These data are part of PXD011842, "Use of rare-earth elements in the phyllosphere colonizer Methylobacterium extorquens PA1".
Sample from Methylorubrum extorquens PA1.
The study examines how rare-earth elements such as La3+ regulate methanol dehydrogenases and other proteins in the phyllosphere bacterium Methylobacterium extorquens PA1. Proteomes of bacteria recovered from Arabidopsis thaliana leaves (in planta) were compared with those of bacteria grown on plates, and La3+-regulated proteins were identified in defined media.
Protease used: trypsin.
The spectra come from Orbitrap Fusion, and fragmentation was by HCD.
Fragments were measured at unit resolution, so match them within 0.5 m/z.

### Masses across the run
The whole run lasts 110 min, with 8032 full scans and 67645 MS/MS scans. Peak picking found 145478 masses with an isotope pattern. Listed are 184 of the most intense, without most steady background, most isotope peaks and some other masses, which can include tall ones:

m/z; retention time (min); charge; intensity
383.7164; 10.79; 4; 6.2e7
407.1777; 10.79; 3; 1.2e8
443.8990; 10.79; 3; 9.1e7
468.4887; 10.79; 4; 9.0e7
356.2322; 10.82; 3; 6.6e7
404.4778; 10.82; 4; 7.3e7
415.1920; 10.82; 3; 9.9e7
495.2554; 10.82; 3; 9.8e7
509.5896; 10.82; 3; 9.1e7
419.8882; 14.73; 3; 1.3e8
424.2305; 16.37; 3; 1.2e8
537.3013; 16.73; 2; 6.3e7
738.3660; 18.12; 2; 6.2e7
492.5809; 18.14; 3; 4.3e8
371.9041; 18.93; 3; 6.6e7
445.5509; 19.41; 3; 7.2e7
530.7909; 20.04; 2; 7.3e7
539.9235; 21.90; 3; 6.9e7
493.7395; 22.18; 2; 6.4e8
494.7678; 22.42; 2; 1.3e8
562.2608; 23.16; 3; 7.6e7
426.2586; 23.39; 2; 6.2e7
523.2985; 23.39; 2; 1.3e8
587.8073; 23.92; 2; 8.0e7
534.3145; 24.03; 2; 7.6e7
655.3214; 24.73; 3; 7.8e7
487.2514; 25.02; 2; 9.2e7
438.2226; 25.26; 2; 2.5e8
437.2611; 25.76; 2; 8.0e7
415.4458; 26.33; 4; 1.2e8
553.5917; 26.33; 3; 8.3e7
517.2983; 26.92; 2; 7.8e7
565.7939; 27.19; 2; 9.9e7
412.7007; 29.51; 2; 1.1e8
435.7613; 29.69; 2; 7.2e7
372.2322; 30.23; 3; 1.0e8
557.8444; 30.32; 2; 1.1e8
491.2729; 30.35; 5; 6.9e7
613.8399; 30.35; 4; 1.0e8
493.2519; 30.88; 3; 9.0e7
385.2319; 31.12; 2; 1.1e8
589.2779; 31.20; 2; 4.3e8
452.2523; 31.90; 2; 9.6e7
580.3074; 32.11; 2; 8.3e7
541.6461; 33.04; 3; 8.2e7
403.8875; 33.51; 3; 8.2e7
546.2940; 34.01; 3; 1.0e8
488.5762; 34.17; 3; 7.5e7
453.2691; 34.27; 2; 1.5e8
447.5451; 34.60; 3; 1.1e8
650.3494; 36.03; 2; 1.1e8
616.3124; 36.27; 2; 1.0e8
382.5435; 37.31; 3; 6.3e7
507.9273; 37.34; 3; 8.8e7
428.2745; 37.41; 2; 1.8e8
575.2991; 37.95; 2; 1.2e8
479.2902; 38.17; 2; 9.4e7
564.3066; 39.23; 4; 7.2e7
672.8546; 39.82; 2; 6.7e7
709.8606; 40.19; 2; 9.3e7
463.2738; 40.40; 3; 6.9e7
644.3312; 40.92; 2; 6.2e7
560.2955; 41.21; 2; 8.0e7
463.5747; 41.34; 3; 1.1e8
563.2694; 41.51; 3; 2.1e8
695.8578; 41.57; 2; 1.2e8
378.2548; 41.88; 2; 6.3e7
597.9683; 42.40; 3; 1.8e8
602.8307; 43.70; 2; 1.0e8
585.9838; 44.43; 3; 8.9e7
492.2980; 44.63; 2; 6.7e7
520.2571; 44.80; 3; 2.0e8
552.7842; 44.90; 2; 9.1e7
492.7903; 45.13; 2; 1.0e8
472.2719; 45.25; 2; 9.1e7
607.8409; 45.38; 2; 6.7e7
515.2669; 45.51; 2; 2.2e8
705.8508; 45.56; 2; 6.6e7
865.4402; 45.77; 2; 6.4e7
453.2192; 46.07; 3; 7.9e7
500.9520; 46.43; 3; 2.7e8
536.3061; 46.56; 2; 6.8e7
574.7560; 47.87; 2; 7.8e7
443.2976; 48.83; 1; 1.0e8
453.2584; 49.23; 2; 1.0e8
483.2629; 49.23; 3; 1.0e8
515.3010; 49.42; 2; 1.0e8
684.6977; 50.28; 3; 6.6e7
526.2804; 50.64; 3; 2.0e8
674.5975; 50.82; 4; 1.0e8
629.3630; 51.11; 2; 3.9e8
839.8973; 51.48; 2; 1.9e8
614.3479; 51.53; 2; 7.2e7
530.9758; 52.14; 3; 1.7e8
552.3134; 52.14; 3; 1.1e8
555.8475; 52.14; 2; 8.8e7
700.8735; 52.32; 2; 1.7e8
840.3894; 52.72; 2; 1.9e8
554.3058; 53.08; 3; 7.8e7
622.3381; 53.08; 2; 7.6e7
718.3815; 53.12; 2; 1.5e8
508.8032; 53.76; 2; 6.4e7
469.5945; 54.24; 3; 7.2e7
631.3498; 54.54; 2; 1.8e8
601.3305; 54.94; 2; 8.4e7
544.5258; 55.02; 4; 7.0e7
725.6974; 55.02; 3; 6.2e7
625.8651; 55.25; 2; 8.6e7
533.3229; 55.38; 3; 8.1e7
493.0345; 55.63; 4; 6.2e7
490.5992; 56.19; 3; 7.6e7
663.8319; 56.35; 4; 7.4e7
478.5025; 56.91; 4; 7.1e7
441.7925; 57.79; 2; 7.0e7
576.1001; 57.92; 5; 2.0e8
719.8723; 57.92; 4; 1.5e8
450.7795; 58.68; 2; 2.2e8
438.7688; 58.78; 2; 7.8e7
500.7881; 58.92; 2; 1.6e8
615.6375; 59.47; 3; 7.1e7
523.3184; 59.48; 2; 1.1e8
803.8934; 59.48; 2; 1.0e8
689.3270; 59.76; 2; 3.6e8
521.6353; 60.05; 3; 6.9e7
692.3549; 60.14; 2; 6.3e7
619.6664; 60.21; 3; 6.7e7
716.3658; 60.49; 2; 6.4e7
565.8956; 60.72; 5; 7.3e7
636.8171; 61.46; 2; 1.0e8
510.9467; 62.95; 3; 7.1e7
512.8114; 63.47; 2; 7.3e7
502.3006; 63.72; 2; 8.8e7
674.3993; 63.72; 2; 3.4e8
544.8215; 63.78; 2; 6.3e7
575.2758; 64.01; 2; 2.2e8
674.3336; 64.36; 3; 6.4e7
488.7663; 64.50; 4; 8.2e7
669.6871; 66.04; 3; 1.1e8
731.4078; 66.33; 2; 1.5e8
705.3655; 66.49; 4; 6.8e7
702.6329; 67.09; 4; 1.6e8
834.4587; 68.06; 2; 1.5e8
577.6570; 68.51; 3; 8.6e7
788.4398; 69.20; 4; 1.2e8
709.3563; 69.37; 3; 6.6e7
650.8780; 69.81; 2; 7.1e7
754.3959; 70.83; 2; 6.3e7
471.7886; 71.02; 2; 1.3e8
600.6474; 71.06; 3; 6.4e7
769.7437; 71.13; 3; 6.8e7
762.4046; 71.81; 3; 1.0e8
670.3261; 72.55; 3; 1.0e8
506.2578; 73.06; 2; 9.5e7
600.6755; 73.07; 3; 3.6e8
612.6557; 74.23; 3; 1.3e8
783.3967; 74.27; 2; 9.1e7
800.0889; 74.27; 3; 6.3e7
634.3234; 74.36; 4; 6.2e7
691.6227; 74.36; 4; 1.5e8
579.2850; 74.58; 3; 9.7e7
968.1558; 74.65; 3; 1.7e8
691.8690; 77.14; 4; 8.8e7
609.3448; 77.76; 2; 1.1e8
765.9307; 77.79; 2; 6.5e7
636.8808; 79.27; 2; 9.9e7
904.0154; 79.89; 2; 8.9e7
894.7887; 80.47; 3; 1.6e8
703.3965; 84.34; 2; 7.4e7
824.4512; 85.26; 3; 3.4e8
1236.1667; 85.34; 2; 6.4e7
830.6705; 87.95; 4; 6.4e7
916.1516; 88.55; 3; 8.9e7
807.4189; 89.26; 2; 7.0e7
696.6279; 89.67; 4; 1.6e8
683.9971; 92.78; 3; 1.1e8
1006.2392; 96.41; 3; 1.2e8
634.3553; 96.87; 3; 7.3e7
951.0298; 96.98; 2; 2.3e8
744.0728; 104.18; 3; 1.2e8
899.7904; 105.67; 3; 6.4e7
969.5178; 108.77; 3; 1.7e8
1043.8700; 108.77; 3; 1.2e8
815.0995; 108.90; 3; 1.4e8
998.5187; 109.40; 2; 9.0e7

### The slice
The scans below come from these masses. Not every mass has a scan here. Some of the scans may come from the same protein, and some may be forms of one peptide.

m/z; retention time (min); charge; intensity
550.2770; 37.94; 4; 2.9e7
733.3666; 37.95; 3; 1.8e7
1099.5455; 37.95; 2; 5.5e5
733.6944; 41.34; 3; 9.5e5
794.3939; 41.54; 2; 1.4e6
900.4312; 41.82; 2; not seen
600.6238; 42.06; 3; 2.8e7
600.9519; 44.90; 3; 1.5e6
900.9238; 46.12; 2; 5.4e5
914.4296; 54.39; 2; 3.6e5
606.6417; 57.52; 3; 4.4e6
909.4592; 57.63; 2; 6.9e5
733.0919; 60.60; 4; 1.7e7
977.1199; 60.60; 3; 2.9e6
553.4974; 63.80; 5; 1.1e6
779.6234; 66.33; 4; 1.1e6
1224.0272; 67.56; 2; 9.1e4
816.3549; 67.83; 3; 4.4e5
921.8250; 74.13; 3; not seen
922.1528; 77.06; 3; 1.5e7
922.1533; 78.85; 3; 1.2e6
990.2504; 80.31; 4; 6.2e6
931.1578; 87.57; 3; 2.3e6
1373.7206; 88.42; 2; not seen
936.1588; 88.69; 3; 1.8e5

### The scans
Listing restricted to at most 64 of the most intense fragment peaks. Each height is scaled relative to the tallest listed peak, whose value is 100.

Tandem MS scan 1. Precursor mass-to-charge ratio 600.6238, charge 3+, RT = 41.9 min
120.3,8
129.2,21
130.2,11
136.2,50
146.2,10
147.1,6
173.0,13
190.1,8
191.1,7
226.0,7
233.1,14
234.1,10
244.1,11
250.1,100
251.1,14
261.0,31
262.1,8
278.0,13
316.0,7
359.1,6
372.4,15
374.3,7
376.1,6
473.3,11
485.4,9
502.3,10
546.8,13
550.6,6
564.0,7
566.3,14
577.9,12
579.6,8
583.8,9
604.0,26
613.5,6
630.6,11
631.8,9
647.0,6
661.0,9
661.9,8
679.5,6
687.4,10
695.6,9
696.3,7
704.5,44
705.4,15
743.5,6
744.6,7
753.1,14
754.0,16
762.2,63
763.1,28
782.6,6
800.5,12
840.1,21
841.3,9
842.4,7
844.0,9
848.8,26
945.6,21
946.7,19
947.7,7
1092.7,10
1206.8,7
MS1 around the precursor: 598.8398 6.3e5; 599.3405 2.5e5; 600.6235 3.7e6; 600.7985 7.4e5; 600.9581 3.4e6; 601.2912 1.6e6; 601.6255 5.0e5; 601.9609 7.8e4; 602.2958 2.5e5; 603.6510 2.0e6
Marked peaks:
136.2 imm. Y
250.1 a2
261.0 y2
278.0 b2
372.4 y6++
374.3 y3
376.1 b3-NH3
473.3 y8++
502.3 y4
546.8 y9++
604.0 y10++
661.0 y11++
704.5 y12++
743.5 y6
762.2 y13++
945.6 y8
1206.8 y10
Candidate sequences:
* NYDSNNFSDLKQINK | 0.99
Protein: Methanol dehydrogenase, alpha subunit (mxaF, A0A1P8QPB7, Methylorubrum extorquens)

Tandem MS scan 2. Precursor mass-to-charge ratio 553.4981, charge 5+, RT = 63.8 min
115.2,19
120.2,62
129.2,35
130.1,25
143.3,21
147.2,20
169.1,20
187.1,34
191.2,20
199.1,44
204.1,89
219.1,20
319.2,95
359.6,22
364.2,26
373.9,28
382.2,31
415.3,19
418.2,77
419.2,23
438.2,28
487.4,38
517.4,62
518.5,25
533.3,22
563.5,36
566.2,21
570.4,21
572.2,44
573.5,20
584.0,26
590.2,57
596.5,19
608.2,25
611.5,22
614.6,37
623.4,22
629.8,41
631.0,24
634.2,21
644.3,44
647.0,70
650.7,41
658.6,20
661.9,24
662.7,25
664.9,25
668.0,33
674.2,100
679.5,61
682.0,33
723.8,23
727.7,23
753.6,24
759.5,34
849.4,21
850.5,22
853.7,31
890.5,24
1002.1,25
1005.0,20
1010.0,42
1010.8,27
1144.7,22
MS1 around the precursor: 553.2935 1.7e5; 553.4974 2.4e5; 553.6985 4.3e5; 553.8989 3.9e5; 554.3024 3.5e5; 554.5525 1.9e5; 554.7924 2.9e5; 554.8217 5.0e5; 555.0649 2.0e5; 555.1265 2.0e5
Marked peaks:
120.2 imm. F
129.2 y1-H2O
147.2 y1
187.1 y2-NH3
204.1 y2
319.2 y3
418.2 y4
419.2 y4 isotope
517.4 y5
518.5 y5 isotope
566.2 b5
623.4 b11++
647.0 y13++
890.5 b16++
Candidate sequences:
* QLRPAWTFSTGLLNGHEGAPLVVDGK | 0.99
Protein: Methanol dehydrogenase, alpha subunit (mxaF, A0A1P8QPB7, Methylorubrum extorquens)

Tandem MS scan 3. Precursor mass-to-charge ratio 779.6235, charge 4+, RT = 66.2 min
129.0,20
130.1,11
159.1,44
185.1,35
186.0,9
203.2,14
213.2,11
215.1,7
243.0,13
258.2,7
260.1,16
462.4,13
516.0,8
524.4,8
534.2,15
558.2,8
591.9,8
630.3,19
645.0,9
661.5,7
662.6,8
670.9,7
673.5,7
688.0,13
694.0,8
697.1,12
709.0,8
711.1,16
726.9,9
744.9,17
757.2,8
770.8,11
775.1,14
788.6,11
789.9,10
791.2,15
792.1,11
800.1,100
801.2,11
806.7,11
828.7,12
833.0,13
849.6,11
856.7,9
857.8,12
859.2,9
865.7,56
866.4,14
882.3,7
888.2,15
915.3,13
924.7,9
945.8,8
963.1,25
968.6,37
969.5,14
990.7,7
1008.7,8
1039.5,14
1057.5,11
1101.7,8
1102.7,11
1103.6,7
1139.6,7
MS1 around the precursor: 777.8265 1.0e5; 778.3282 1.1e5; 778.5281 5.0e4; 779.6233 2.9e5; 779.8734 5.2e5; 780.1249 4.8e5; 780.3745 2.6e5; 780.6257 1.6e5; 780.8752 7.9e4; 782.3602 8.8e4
Marked peaks:
129.0 y1-H2O
159.1 imm. W
185.1 a2
213.2 b2
260.1 y2
462.4 y4
524.4 b5-H2O
694.0 b12++
775.1 prec-H2O++++
800.1 y14++
865.7 y15++
915.3 y16++
968.6 y25+++
990.7 b26+++
1039.5 y9
1101.7 b10
Candidate sequences:
* LVELSKSDDNWVMPGKNYDSNNFSDLK | 0.99
Protein: Methanol dehydrogenase, alpha subunit (mxaF, A0A1P8QPB7, Methylorubrum extorquens)

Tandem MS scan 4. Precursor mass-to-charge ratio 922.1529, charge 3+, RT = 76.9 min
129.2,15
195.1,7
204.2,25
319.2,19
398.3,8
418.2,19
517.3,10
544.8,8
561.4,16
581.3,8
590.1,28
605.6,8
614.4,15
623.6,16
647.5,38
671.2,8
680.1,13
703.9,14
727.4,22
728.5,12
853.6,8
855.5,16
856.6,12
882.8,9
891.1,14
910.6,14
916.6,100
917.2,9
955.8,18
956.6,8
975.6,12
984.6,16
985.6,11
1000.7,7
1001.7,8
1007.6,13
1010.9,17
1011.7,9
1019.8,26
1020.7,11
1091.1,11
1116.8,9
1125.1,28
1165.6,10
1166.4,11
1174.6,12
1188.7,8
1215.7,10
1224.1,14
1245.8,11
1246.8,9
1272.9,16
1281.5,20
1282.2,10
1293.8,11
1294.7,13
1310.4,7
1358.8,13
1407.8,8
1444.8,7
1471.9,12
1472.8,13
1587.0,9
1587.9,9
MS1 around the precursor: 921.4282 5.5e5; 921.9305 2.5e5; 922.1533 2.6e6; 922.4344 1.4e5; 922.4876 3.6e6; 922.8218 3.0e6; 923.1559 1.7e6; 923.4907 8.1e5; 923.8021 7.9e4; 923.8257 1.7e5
Relative to scan 2, the neutral mass is about 0.98 Da heavier. Shared peaks include that scan's b11++, y2, y3, y4, y5 and y13++.
Marked peaks:
129.2 y1-H2O
204.2 y2
319.2 y3
398.3 b3
418.2 y4
517.3 y5
561.4 y11++
590.1 y12++
623.6 b11++
647.5 y13++
680.1 b12++ or b19+++
703.9 y14++
727.4 y7
728.5 y7 isotope
853.6 b7
855.5 y9
891.1 b16++
916.6 prec-H2O+++
955.8 b17++
984.6 y10
985.6 y10 isotope
1000.7 b8
1019.8 b19++
1091.1 y21-H2O++
1125.1 b21++
1188.7 b10
1245.8 b11
1246.8 b11 isotope
1281.5 b24++
1293.8 y13
1358.8 b12
1471.9 b13
1472.8 b13 isotope
1587.0 b14
1587.9 b14 isotope
Candidate sequences:
* QLRPAWTFSTGLLN(+0.98)GHEGAPLVVDGK | 0.95
Protein: Methanol dehydrogenase, alpha subunit (mxaF, A0A1P8QPB7, Methylorubrum extorquens)

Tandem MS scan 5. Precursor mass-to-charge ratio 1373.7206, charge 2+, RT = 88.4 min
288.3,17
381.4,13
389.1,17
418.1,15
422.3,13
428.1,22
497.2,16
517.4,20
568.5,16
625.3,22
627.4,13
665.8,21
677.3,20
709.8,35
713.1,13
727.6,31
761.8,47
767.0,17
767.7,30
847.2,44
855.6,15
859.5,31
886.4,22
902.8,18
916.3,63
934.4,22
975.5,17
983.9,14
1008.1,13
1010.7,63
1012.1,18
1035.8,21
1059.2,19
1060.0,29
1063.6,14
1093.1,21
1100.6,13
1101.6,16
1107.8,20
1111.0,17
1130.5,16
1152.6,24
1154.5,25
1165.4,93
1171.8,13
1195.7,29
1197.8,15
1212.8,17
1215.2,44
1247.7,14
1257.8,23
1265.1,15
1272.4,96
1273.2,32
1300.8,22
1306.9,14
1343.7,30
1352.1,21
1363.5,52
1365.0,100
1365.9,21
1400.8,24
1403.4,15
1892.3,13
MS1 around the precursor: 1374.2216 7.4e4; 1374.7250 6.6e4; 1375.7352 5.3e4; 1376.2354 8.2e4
Compared with scan 4, the neutral mass is about 18.01 Da lighter. The peaks in common include that scan's y4, y5, y7 and y9. Moved by the same mass, divided by the ion's charge: scan 4's b19++ to 1010.7, b24++ to 1272.4.
Marked peaks:
381.4 b3
418.1 y4
517.4 y5
727.6 y7
855.6 y9
1010.7 b19++
1059.2 b20++
1154.5 b10-NH3
1165.4 b22++
1171.8 b10
1272.4 b24++
1300.8 b25++
1365.0 prec-H2O++
Candidate sequences:
* (-17.03)-QLRPAWTFSTGLLNGHEGAPLVVDGK | 0.90
Protein: Methanol dehydrogenase, alpha subunit (mxaF, A0A1P8QPB7, Methylorubrum extorquens)

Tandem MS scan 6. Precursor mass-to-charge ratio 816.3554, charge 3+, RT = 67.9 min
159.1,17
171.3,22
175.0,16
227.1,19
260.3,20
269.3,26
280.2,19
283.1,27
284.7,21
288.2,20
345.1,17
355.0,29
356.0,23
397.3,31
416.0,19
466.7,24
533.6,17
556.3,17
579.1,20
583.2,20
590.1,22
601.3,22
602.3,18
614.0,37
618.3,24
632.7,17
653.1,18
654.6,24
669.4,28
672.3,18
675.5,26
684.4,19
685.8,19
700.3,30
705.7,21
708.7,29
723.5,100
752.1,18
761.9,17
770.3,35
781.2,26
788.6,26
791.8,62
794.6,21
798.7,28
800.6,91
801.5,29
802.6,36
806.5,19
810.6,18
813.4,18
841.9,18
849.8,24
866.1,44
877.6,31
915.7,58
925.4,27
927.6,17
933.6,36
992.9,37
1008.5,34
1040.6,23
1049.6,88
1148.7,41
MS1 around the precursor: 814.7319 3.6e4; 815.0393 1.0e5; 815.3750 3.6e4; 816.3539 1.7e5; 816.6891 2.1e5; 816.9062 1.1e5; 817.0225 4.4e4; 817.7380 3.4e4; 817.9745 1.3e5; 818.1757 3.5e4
Compared with scan 3, the neutral mass is about 668.42 Da lighter. Recurring here: scan 3's y2, y14++, y15++ and y16++.
Marked peaks:
159.1 imm. W
175.0 a2
260.3 y2
601.3 b5-NH3
614.0 b11-H2O++
618.3 b5
700.3 b6-NH3
723.5 y6 or y12++
752.1 y13++
761.9 b13++
800.6 y14++
810.6 prec-H2O+++
866.1 y15++
915.7 y16++
925.4 y8
1008.5 y17++
1040.6 y9
Candidate sequences:
* SDDNWVMPGKNYDSN(+0.98)NFSDLK | 0.80
* SDDNWVMPGKNYDSNN(+0.98)FSDLK | 0.10
The site of the modification is ambiguous.
Protein: Methanol dehydrogenase, alpha subunit (mxaF, A0A1P8QPB7, Methylorubrum extorquens)

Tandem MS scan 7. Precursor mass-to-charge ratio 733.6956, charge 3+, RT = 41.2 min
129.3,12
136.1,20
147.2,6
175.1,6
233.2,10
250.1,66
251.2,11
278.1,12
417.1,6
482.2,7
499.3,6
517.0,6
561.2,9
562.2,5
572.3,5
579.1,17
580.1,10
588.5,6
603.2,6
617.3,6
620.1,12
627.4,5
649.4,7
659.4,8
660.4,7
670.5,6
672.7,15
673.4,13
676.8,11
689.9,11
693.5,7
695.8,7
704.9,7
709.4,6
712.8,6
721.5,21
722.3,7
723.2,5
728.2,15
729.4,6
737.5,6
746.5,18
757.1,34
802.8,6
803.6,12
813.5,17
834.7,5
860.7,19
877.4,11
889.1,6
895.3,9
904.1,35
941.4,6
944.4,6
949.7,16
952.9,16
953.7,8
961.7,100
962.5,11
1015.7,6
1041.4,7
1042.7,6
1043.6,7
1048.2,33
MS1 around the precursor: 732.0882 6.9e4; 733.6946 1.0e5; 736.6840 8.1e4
Marked peaks:
136.1 imm. Y
147.2 y1
250.1 a2
278.1 b2
417.1 y4
659.4 y6
672.7 y12++
709.4 b6
802.8 y14++
860.7 y15++
904.1 y16++
961.7 y17++
1041.4 b9-NH3
Candidate sequences:
* NYDSN(+0.98)NFSDLKQINKGNVK | 0.35
* NYDSNNFSDLKQIN(+0.98)KGNVK | 0.25
* NYDSNN(+0.98)FSDLKQINKGNVK | 0.20
* NYDSNNFSDLKQ(+0.98)INKGNVK | 0.10
The site of the modification is ambiguous.
Protein: Methanol dehydrogenase, alpha subunit (mxaF, A0A1P8QPB7, Methylorubrum extorquens)

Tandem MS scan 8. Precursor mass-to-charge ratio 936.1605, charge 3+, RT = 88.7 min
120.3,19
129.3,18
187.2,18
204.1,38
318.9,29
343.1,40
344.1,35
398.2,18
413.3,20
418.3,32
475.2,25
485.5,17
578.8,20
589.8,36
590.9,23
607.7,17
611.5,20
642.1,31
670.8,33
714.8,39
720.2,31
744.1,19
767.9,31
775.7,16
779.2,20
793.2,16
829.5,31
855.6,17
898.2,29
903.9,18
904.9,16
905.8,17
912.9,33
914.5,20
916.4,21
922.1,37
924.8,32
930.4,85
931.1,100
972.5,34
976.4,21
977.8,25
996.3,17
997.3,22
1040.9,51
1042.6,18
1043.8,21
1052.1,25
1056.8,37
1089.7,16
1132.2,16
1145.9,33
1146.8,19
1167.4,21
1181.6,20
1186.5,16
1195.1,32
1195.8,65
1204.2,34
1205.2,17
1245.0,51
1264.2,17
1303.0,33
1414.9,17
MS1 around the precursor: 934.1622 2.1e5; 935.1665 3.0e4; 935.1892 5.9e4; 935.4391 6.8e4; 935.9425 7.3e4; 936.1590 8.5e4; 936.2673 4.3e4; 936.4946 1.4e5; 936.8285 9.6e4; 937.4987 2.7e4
Marked peaks: nothing assigned
Candidate sequences: unidentified

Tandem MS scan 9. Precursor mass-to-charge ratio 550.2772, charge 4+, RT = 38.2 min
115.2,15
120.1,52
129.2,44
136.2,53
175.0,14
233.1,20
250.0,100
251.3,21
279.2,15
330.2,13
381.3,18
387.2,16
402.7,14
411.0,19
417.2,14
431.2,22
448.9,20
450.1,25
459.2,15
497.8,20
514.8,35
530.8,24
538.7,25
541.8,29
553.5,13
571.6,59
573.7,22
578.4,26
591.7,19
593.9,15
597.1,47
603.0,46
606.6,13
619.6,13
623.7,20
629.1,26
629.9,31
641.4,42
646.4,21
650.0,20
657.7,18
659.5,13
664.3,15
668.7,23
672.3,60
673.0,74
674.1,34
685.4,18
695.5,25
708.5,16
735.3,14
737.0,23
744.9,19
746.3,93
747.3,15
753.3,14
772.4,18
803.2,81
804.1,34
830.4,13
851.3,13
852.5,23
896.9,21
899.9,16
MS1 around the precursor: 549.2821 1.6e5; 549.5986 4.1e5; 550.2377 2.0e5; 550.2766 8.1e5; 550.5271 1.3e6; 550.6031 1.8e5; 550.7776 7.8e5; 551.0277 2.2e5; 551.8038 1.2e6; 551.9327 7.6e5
Compared with scan 1, this peptide measures about 398.23 Da heavier. Shifted by that mass, divided by the ion's charge: that scan's y2 to 659.5 (y6 here), y3 to 772.4 (y7 here), y6++ to 571.6 (y10++ here), y8++ to 672.3 (y12++ here), y9++ to 746.3 (y13++ here).
Marked peaks:
120.1 imm. F
129.2 y1-H2O
136.2 imm. Y
250.0 a2
330.2 y6++
417.2 y4
514.8 y9++
571.6 y10++
603.0 y16+++
629.1 y11++
650.0 b11++
659.5 y6
672.3 y12++
746.3 y13++
772.4 y7
803.2 y14++
Candidate sequences:
* NYDSNNFSDLKQINKGNVK | 0.99
Protein: Methanol dehydrogenase, alpha subunit (mxaF, A0A1P8QPB7, Methylorubrum extorquens)

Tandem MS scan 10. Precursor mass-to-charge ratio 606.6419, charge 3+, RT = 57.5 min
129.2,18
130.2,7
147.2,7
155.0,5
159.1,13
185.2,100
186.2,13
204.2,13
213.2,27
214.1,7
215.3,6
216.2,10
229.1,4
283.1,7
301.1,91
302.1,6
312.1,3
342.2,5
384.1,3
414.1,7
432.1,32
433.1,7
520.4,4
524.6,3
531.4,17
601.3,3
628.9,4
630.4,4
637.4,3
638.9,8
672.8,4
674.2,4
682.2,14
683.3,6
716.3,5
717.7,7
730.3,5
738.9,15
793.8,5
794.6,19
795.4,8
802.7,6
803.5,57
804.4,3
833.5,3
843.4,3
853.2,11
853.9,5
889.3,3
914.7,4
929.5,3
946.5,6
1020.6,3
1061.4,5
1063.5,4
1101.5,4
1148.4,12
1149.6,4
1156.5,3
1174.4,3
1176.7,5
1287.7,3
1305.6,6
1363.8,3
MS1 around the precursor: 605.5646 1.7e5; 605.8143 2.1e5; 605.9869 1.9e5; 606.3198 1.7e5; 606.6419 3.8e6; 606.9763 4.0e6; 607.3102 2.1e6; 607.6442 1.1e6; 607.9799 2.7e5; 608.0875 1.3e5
Marked peaks:
129.2 y1-H2O
147.2 y1
159.1 imm. W
185.2 a2
204.2 y2
213.2 b2
301.1 y3
342.2 b3
432.1 y4
433.1 y4 isotope
531.4 y5 or y9++
638.9 y11++
682.2 y12++
738.9 y13++
794.6 y14-H2O++
803.5 y14++
853.2 y15++
946.5 y8
1061.4 y9
1101.5 b10
1148.4 y10
1149.6 y10 isotope
1287.7 b11
1363.8 y12
Candidate sequences:
* LVELSKSDDNWVMPGK | 0.99
Protein: Methanol dehydrogenase, alpha subunit (mxaF, A0A1P8QPB7, Methylorubrum extorquens)

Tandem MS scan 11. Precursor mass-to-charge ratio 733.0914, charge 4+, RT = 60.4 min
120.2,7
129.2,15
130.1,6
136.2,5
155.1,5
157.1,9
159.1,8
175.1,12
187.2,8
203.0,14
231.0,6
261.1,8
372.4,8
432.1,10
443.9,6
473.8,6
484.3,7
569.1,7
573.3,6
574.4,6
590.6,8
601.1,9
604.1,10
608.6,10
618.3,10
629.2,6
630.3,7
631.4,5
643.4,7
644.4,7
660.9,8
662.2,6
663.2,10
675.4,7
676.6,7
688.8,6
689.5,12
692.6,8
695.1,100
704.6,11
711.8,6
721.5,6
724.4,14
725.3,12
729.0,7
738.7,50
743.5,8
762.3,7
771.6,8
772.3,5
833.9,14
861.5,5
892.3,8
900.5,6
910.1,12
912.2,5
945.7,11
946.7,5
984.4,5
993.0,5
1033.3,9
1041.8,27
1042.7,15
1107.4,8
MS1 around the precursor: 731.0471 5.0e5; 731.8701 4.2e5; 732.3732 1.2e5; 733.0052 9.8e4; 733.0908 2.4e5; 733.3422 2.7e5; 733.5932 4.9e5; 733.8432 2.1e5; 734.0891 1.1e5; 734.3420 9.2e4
Against scan 1, the neutral mass is about 1129.49 Da heavier. Shared peaks include that scan's y2, y6, y6++, y8 and y10++.
Marked peaks:
120.2 imm. F
129.2 y1-H2O
136.2 imm. Y
159.1 imm. W
175.1 a2
203.0 b2
261.1 y2
372.4 y6++
432.1 b4
604.1 y10++
618.3 b5
695.1 y18+++
704.6 b12++ or y12++
738.7 y19+++
743.5 y6
833.9 y21+++
900.5 y15++
910.1 y23+++
945.7 y8
946.7 y8 isotope
1041.8 y18++
1107.4 y19++
Candidate sequences:
* SDDNWVMPGKNYDSNNFSDLKQINK | 0.99
Protein: Methanol dehydrogenase, alpha subunit (mxaF, A0A1P8QPB7, Methylorubrum extorquens)

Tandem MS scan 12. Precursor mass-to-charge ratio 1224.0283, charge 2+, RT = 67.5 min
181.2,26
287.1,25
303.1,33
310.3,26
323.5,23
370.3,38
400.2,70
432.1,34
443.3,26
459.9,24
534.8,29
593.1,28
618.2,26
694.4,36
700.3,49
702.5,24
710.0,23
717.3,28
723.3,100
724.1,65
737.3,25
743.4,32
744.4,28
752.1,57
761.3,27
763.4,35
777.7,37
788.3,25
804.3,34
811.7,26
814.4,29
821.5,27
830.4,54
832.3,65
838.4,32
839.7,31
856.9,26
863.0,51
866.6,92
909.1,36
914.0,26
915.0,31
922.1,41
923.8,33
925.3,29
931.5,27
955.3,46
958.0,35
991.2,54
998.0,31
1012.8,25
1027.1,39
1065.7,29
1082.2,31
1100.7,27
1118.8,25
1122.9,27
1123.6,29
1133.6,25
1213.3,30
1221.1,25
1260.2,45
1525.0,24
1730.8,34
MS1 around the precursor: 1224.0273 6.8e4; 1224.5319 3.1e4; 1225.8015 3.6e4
Marked peaks: nothing assigned
Candidate sequences: no confident match

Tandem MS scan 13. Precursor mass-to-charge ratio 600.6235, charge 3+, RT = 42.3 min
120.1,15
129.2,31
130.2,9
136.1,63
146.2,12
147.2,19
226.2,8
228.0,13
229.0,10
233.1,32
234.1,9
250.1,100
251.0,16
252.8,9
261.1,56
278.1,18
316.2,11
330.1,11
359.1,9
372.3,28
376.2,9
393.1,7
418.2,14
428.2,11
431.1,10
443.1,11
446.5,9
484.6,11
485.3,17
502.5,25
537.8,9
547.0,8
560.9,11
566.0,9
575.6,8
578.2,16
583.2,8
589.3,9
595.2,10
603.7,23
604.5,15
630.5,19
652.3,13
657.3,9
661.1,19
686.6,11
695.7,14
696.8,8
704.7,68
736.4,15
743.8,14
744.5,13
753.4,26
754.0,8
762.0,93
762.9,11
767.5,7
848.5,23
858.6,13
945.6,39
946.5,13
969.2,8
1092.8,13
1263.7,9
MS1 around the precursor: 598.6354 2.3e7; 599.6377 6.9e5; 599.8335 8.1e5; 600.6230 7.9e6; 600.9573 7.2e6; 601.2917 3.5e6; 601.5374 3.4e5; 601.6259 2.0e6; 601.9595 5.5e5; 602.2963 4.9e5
The same precursor as scan 1 and at about the same time. The peaks in common include that scan's y4, y6, y6++, y8, y9++, y11++, y12++ and y13++.
Marked peaks:
120.1 imm. F
129.2 y1-H2O
136.1 imm. Y
147.2 y1
250.1 a2
261.1 y2
278.1 b2
372.3 y6++
376.2 b3-NH3
393.1 b3
428.2 b7++
485.3 y4-NH3
502.5 y4
547.0 y9++
630.5 y5
661.1 y11++
704.7 y12++
743.8 y6
762.0 y13++
858.6 y7
945.6 y8
946.5 y8 isotope
1092.8 y9
Candidate sequences:
* NYDSNNFSDLKQINK | 0.99
Protein: Methanol dehydrogenase, alpha subunit (mxaF, A0A1P8QPB7, Methylorubrum extorquens)

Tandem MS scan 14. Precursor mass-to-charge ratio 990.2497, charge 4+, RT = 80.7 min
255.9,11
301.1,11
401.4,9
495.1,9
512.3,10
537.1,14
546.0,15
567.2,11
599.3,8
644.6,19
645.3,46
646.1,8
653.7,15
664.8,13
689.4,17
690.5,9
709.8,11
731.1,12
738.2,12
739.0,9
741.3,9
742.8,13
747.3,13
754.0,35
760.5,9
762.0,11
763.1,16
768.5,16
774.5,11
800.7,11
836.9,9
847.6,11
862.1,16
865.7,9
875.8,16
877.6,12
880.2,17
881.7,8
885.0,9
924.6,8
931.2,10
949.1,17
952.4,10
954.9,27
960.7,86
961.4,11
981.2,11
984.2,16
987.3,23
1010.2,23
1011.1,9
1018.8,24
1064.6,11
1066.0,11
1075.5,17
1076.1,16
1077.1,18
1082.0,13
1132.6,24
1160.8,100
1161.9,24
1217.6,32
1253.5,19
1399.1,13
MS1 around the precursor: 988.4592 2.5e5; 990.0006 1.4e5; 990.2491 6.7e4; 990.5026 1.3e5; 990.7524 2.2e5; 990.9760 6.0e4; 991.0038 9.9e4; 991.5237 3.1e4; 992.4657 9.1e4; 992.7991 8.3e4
Marked peaks:
754.0 b13-H2O++
763.1 b13++
880.2 b7
881.7 y8
960.7 y17++
1075.5 y19++
1160.8 y21++
1217.6 y22++
Candidate sequences:
* MYIHTSFPNNTFALGLDDPGTILWQDKPKQNPAAR isolated at M+1 | 0.45
* MYIHTSFPNNTFALGLDDPGTILWQDKPKQN(+0.98)PAAR | 0.15
* MYIHTSFPNNTFALGLDDPGTILWQ(+0.98)DKPKQNPAAR | 0.10
* MYIHTSFPNNTFALGLDDPGTILWQDKPKQ(+0.98)NPAAR | 0.05
Protein: Methanol dehydrogenase, alpha subunit (mxaF, A0A1P8QPB7, Methylorubrum extorquens), if the peptide is right

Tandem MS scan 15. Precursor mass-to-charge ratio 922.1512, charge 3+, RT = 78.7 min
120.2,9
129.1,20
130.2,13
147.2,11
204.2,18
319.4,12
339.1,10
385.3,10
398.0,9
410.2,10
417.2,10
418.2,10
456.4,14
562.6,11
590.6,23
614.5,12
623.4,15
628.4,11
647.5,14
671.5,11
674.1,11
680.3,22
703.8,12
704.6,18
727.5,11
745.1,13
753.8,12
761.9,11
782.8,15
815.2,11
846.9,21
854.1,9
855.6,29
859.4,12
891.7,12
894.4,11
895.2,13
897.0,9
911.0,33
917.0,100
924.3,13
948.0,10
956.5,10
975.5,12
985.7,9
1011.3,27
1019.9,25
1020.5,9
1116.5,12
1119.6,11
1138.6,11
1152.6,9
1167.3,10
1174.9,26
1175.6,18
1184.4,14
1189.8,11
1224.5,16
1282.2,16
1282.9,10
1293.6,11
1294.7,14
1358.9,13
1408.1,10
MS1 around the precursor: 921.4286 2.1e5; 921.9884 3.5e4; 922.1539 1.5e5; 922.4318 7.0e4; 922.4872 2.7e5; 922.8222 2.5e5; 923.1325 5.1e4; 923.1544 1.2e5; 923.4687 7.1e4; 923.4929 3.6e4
The same precursor as scan 4, but 2 min later. The peaks in common include that scan's b12, b19++, y2, y3, y7, y9, y13 and y13++.
Marked peaks:
120.2 imm. F
129.1 y1-H2O
147.2 y1
204.2 y2
319.4 y3
623.4 b11++
647.5 y13++
680.3 b12++ or b19+++
727.5 y7
855.6 y9
956.5 y19++
1019.9 b19++
1184.4 y23++
1293.6 y13
1358.9 b12
Candidate sequences:
* QLRPAWTFSTGLLN(+0.98)GHEGAPLVVDGK | 0.70
Protein: Methanol dehydrogenase, alpha subunit (mxaF, A0A1P8QPB7, Methylorubrum extorquens), if the peptide is right

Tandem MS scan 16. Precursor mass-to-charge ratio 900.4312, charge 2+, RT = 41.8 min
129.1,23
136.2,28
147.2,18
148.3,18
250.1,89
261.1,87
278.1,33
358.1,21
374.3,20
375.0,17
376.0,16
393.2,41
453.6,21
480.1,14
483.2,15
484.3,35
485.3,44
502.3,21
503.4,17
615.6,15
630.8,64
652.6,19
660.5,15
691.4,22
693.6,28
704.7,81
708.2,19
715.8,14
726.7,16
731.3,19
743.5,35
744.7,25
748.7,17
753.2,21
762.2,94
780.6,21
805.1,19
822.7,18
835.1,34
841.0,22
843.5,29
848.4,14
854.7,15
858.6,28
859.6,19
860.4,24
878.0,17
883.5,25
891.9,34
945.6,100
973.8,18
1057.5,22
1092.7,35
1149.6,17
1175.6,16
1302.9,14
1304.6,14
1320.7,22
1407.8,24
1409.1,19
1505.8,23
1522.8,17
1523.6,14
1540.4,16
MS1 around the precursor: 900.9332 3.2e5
Same neutral mass as scan 13, in a different charge state and at about the same time. The peaks in common include scan 13's y4, y5, y6, y7, y8, y9, y12++ and y13++.
Marked peaks:
129.1 y1-H2O
136.2 imm. Y
147.2 y1
250.1 a2
261.1 y2 or b2-NH3
278.1 b2
374.3 y3
393.2 b3
480.1 b4
484.3 y4-H2O
485.3 y4-NH3
502.3 y4
630.8 y5
691.4 b6-NH3
704.7 y12++
708.2 b6
743.5 y6
762.2 y13++
843.5 y14++
858.6 y7
859.6 y7 isotope
891.9 prec-H2O++
945.6 y8
1057.5 b9
1092.7 y9
1320.7 y11
1407.8 y12
1505.8 y13-NH3
1522.8 y13
1523.6 y13 isotope
Candidate sequences:
* NYDSNNFSDLKQINK | 0.99
Protein: Methanol dehydrogenase, alpha subunit (mxaF, A0A1P8QPB7, Methylorubrum extorquens)

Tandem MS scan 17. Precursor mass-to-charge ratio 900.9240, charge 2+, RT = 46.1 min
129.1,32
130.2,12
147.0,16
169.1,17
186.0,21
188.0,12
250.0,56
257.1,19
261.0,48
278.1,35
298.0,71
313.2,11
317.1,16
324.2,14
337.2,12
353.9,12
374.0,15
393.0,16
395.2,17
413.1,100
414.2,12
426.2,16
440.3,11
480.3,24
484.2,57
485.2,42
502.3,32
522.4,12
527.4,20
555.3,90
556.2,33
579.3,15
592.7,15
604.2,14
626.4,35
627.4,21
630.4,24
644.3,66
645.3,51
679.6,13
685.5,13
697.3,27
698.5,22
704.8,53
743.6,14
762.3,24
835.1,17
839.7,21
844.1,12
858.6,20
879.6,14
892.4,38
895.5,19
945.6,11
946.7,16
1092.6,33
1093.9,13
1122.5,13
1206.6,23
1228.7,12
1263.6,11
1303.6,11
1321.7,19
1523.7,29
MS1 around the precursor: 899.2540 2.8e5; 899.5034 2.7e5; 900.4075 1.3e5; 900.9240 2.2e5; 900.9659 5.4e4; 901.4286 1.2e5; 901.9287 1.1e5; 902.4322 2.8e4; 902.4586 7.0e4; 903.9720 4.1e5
Against scan 1, the neutral mass is about 0.98 Da heavier. Recurring here: that scan's b2, y4, y6, y8, y10 and y12++.
Marked peaks:
129.1 y1-H2O
147.0 y1
250.0 a2
261.0 b2-NH3 or y2
278.1 b2
393.0 b3
480.3 b4
502.3 y4
630.4 y5
704.8 y12++
743.6 y6
835.1 y14-H2O++
844.1 y14++
858.6 y7
892.4 prec-H2O++
945.6 y8
1092.6 y9
1206.6 y10
1321.7 y11
1523.7 y13
Candidate sequences:
* NYDSN(+0.98)NFSDLKQINK | 0.90
* NYDSNN(+0.98)FSDLKQINK | 0.10
The site of the modification is ambiguous.
Protein: Methanol dehydrogenase, alpha subunit (mxaF, A0A1P8QPB7, Methylorubrum extorquens)

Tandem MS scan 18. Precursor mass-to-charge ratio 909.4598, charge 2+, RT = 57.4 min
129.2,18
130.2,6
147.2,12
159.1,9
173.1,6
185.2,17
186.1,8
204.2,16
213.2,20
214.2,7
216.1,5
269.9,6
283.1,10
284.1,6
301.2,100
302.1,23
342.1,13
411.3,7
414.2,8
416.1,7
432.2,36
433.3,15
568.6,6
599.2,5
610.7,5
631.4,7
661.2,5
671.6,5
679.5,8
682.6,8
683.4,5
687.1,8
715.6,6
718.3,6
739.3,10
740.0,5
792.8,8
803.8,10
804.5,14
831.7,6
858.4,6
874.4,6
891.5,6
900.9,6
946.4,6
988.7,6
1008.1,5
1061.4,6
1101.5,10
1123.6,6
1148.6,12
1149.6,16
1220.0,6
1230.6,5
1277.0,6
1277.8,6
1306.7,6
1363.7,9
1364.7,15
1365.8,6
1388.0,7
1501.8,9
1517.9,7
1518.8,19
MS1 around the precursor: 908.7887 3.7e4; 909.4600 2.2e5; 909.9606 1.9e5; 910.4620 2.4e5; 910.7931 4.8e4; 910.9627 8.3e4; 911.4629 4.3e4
Same neutral mass as scan 10, at another charge and at about the same time. Recurring here: that scan's y3, y4, y8, y9, y10, y12, y12++ and y14++.
Marked peaks:
129.2 y1-H2O
147.2 y1
159.1 imm. W
185.2 a2
204.2 y2
213.2 b2
283.1 y3-H2O
301.2 y3
342.1 b3
414.2 y4-H2O
432.2 y4
682.6 y12++
739.3 b7-H2O or y13++
803.8 y14++
946.4 y8
1061.4 y9
1101.5 b10
1148.6 y10
1363.7 y12
1517.9 b13
Candidate sequences:
* LVELSKSDDNWVMPGK | 0.99
Protein: Methanol dehydrogenase, alpha subunit (mxaF, A0A1P8QPB7, Methylorubrum extorquens)

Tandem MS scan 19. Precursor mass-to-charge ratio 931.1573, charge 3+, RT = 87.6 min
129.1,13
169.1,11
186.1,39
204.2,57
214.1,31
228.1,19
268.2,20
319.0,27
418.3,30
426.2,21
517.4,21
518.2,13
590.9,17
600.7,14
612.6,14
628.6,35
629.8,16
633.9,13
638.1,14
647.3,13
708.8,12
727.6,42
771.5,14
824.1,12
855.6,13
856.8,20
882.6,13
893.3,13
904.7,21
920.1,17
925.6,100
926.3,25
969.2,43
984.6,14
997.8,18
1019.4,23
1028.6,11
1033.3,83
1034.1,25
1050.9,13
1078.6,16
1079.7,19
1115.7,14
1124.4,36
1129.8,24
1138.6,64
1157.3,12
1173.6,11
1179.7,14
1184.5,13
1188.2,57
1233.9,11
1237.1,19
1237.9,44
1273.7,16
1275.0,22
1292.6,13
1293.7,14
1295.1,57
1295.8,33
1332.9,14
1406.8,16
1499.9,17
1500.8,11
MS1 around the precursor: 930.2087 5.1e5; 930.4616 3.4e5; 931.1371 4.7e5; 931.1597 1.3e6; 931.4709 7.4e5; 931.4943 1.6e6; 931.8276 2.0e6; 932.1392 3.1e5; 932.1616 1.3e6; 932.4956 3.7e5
Relative to scan 2, this peptide measures about 28.00 Da heavier. Recurring here: scan 2's y2, y3, y4, y5 and y13++. Moved by the same mass, divided by the ion's charge: that scan's b16++ to 904.7.
Marked peaks:
129.1 a1 or y1-H2O
186.1 y2-H2O
204.2 y2
319.0 y3
418.3 y4
426.2 b3
517.4 y5
647.3 y13++
727.6 y7
855.6 y9
882.6 y18++ or b25+++
904.7 b16++
925.6 prec-H2O+++
969.2 b17++
984.6 y10
997.8 b18++ or y20-H2O++
1028.6 b8
1033.3 b19++
1115.7 b9
1237.1 b23++
1273.7 b11
1292.6 y13
1295.1 b24++
1499.9 b13
1500.8 b13 isotope
Candidate sequences:
* (+27.99)-QLRPAWTFSTGLLNGHEGAPLVVDGK | 0.80
Protein: Methanol dehydrogenase, alpha subunit (mxaF, A0A1P8QPB7, Methylorubrum extorquens), if the peptide is right

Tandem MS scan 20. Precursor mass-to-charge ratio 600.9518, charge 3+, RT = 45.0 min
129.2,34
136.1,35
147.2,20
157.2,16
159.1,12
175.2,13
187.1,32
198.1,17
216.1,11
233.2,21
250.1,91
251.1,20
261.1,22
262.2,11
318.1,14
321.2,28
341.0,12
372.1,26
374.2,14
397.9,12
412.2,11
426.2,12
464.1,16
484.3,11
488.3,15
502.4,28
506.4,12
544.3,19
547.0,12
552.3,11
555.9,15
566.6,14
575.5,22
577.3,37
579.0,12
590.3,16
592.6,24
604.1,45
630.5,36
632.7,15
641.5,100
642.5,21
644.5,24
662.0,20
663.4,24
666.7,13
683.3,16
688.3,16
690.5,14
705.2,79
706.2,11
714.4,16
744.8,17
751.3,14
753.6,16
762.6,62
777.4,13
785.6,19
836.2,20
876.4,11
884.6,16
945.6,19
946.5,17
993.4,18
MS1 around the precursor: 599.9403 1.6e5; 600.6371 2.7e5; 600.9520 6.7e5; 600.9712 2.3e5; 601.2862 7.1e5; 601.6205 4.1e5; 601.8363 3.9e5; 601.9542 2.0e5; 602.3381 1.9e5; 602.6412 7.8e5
The same neutral mass as scan 17, in a different charge state. The peaks in common include scan 17's y1, y4, y5, y8 and y12++.
Marked peaks:
129.2 y1-H2O
136.1 imm. Y
147.2 y1
250.1 a2
261.1 y2 or b2-NH3
374.2 y3
484.3 y4-H2O
502.4 y4
547.0 y9++
577.3 b10-H2O++ or b5-H2O
604.1 y10++
630.5 y5
641.5 b11-H2O++
705.2 y12++
714.4 b12++
762.6 y13++
945.6 y8
Candidate sequences:
* NYDSN(+0.98)NFSDLKQINK | 0.50
* NYDSNN(+0.98)FSDLKQINK | 0.35
* N(+0.98)YDSNNFSDLKQINK | 0.10
The site of the modification is ambiguous.
Protein: Methanol dehydrogenase, alpha subunit (mxaF, A0A1P8QPB7, Methylorubrum extorquens)

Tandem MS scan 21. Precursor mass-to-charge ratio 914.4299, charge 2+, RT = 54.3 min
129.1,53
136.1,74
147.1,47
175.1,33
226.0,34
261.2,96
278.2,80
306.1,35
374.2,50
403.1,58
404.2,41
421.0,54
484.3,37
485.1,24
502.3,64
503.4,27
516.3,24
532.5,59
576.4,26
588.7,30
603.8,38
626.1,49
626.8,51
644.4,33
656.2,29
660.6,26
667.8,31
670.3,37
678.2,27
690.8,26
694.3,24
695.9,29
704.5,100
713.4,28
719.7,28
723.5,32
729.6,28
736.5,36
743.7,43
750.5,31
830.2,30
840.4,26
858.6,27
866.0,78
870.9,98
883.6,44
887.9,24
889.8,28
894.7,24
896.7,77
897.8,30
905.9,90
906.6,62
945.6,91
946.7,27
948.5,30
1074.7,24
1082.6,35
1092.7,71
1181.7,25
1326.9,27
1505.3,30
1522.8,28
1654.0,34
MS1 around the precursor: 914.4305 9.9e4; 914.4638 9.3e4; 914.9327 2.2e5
Relative to scan 1, the neutral mass is about 28.00 Da heavier. The peaks in common include scan 1's y2, y3, y4, y6, y8, y10++ and y12++. Moved by the same mass: scan 1's b2 to 306.1.
Marked peaks:
129.1 y1-H2O
136.1 imm. Y
147.1 y1
261.2 y2
278.2 a2
306.1 b2
374.2 y3
403.1 b3-H2O
421.0 b3
484.3 y4-H2O
502.3 y4
503.4 y4 isotope
603.8 y10++
704.5 y12++
736.5 b6
743.7 y6
840.4 y7-H2O
858.6 y7
945.6 y8
946.7 y8 isotope
1074.7 y9-H2O
1092.7 y9
1522.8 y13
Candidate sequences:
* (+27.99)-NYDSNNFSDLKQINK | 0.85
Protein: Methanol dehydrogenase, alpha subunit (mxaF, A0A1P8QPB7, Methylorubrum extorquens)

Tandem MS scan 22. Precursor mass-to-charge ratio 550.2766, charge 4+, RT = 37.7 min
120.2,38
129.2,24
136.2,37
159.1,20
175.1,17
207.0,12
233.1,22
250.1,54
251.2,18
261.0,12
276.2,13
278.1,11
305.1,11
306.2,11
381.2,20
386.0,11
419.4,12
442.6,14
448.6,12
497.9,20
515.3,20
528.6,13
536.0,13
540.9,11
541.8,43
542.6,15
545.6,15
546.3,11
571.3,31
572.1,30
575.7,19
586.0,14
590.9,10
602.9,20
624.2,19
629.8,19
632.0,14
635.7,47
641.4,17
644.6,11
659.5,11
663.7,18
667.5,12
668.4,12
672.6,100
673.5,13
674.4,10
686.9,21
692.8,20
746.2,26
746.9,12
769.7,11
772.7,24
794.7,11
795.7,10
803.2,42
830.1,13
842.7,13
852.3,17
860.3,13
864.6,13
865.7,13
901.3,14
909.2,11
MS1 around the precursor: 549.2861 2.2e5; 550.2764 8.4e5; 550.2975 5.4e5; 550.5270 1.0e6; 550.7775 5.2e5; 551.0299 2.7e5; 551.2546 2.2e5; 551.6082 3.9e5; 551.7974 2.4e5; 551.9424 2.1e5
Same precursor as scan 9 and at about the same time. Shared peaks include scan 9's y6, y10++, y12++, y13++ and y14++.
Marked peaks:
120.2 imm. F
136.2 imm. Y
250.1 a2
278.1 b2
571.3 y10++
586.0 b10++
659.5 y6
672.6 y12++
746.2 y13++
803.2 y14++
860.3 y15++
Candidate sequences:
* NYDSNNFSDLKQINKGNVK | 0.99
Protein: Methanol dehydrogenase, alpha subunit (mxaF, A0A1P8QPB7, Methylorubrum extorquens)

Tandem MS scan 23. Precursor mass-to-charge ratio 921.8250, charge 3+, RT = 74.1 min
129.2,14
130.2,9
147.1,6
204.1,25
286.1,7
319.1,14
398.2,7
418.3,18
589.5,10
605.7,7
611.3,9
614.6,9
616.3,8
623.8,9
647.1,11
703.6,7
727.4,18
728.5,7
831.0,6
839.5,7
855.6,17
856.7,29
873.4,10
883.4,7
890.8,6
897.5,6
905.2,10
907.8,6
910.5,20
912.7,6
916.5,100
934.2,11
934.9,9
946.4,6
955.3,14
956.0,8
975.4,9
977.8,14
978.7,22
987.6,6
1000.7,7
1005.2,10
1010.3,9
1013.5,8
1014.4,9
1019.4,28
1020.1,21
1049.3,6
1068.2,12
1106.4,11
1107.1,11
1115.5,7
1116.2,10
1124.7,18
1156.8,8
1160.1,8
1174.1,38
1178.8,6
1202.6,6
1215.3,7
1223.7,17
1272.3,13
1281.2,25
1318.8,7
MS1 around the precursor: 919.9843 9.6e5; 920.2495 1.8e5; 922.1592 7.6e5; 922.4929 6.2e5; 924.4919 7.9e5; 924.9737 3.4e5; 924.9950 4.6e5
The same neutral mass as scan 2, at another charge, but 10 min later. The peaks in common include that scan's b16++, y1, y2, y3, y4 and y13++.
Marked peaks:
129.2 y1-H2O
147.1 y1
204.1 y2
319.1 y3
398.2 b3
418.3 y4
647.1 y13++
703.6 y14++
727.4 y7
728.5 y7 isotope
855.6 y9
890.8 b16++
955.3 b17++
956.0 y19++
1000.7 b8
1010.3 b19-H2O++
1019.4 b19++
1174.1 b22++
1178.8 y12
Candidate sequences:
* QLRPAWTFSTGLLNGHEGAPLVVDGK | 0.99
Protein: Methanol dehydrogenase, alpha subunit (mxaF, A0A1P8QPB7, Methylorubrum extorquens)

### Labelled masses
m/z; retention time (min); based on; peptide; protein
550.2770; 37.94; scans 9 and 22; NYDSNNFSDLKQINKGNVK; mxaF
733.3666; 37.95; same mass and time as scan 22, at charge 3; NYDSNNFSDLKQINKGNVK; mxaF
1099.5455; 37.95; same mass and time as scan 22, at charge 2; NYDSNNFSDLKQINKGNVK; mxaF
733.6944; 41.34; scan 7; NYDSN(+0.98)NFSDLKQINKGNVK (site uncertain); mxaF
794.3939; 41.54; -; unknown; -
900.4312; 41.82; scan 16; NYDSNNFSDLKQINK; mxaF
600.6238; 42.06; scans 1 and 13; NYDSNNFSDLKQINK; mxaF
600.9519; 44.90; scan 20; NYDSN(+0.98)NFSDLKQINK (site uncertain); mxaF
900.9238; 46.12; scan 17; NYDSN(+0.98)NFSDLKQINK (site uncertain); mxaF
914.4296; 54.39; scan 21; (+27.99)-NYDSNNFSDLKQINK; mxaF
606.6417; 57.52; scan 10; LVELSKSDDNWVMPGK; mxaF
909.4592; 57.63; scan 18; LVELSKSDDNWVMPGK; mxaF
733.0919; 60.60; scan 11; SDDNWVMPGKNYDSNNFSDLKQINK; mxaF
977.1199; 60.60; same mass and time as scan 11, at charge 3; SDDNWVMPGKNYDSNNFSDLKQINK; mxaF
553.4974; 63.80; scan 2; QLRPAWTFSTGLLNGHEGAPLVVDGK; mxaF
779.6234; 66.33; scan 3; LVELSKSDDNWVMPGKNYDSNNFSDLK; mxaF
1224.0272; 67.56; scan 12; unknown; -
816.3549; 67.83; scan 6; SDDNWVMPGKNYDSN(+0.98)NFSDLK (site uncertain); mxaF
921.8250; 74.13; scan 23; QLRPAWTFSTGLLNGHEGAPLVVDGK; mxaF
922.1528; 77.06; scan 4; QLRPAWTFSTGLLN(+0.98)GHEGAPLVVDGK; mxaF
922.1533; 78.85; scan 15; QLRPAWTFSTGLLN(+0.98)GHEGAPLVVDGK (uncertain); mxaF, if the peptide is right
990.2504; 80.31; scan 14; MYIHTSFPNNTFALGLDDPGTILWQDKPKQNPAAR isolated at M+1 (only a guess); mxaF, if the peptide is right
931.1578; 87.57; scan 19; (+27.99)-QLRPAWTFSTGLLNGHEGAPLVVDGK (uncertain); mxaF, if the peptide is right
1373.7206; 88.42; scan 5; (-17.03)-QLRPAWTFSTGLLNGHEGAPLVVDGK; mxaF
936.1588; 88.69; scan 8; unknown; -

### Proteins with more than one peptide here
- Scans 1, 2, 3, 4, 5, 6, 7, 9, 10, 11, 13, 16, 17, 18, 20, 21, 22 and 23: 7 peptides of Methanol dehydrogenase, alpha subunit (mxaF, A0A1P8QPB7, Methylorubrum extorquens). These scans cover residues 31-91 of its 626 residues. Scans 14, 15 and 19 may belong here too.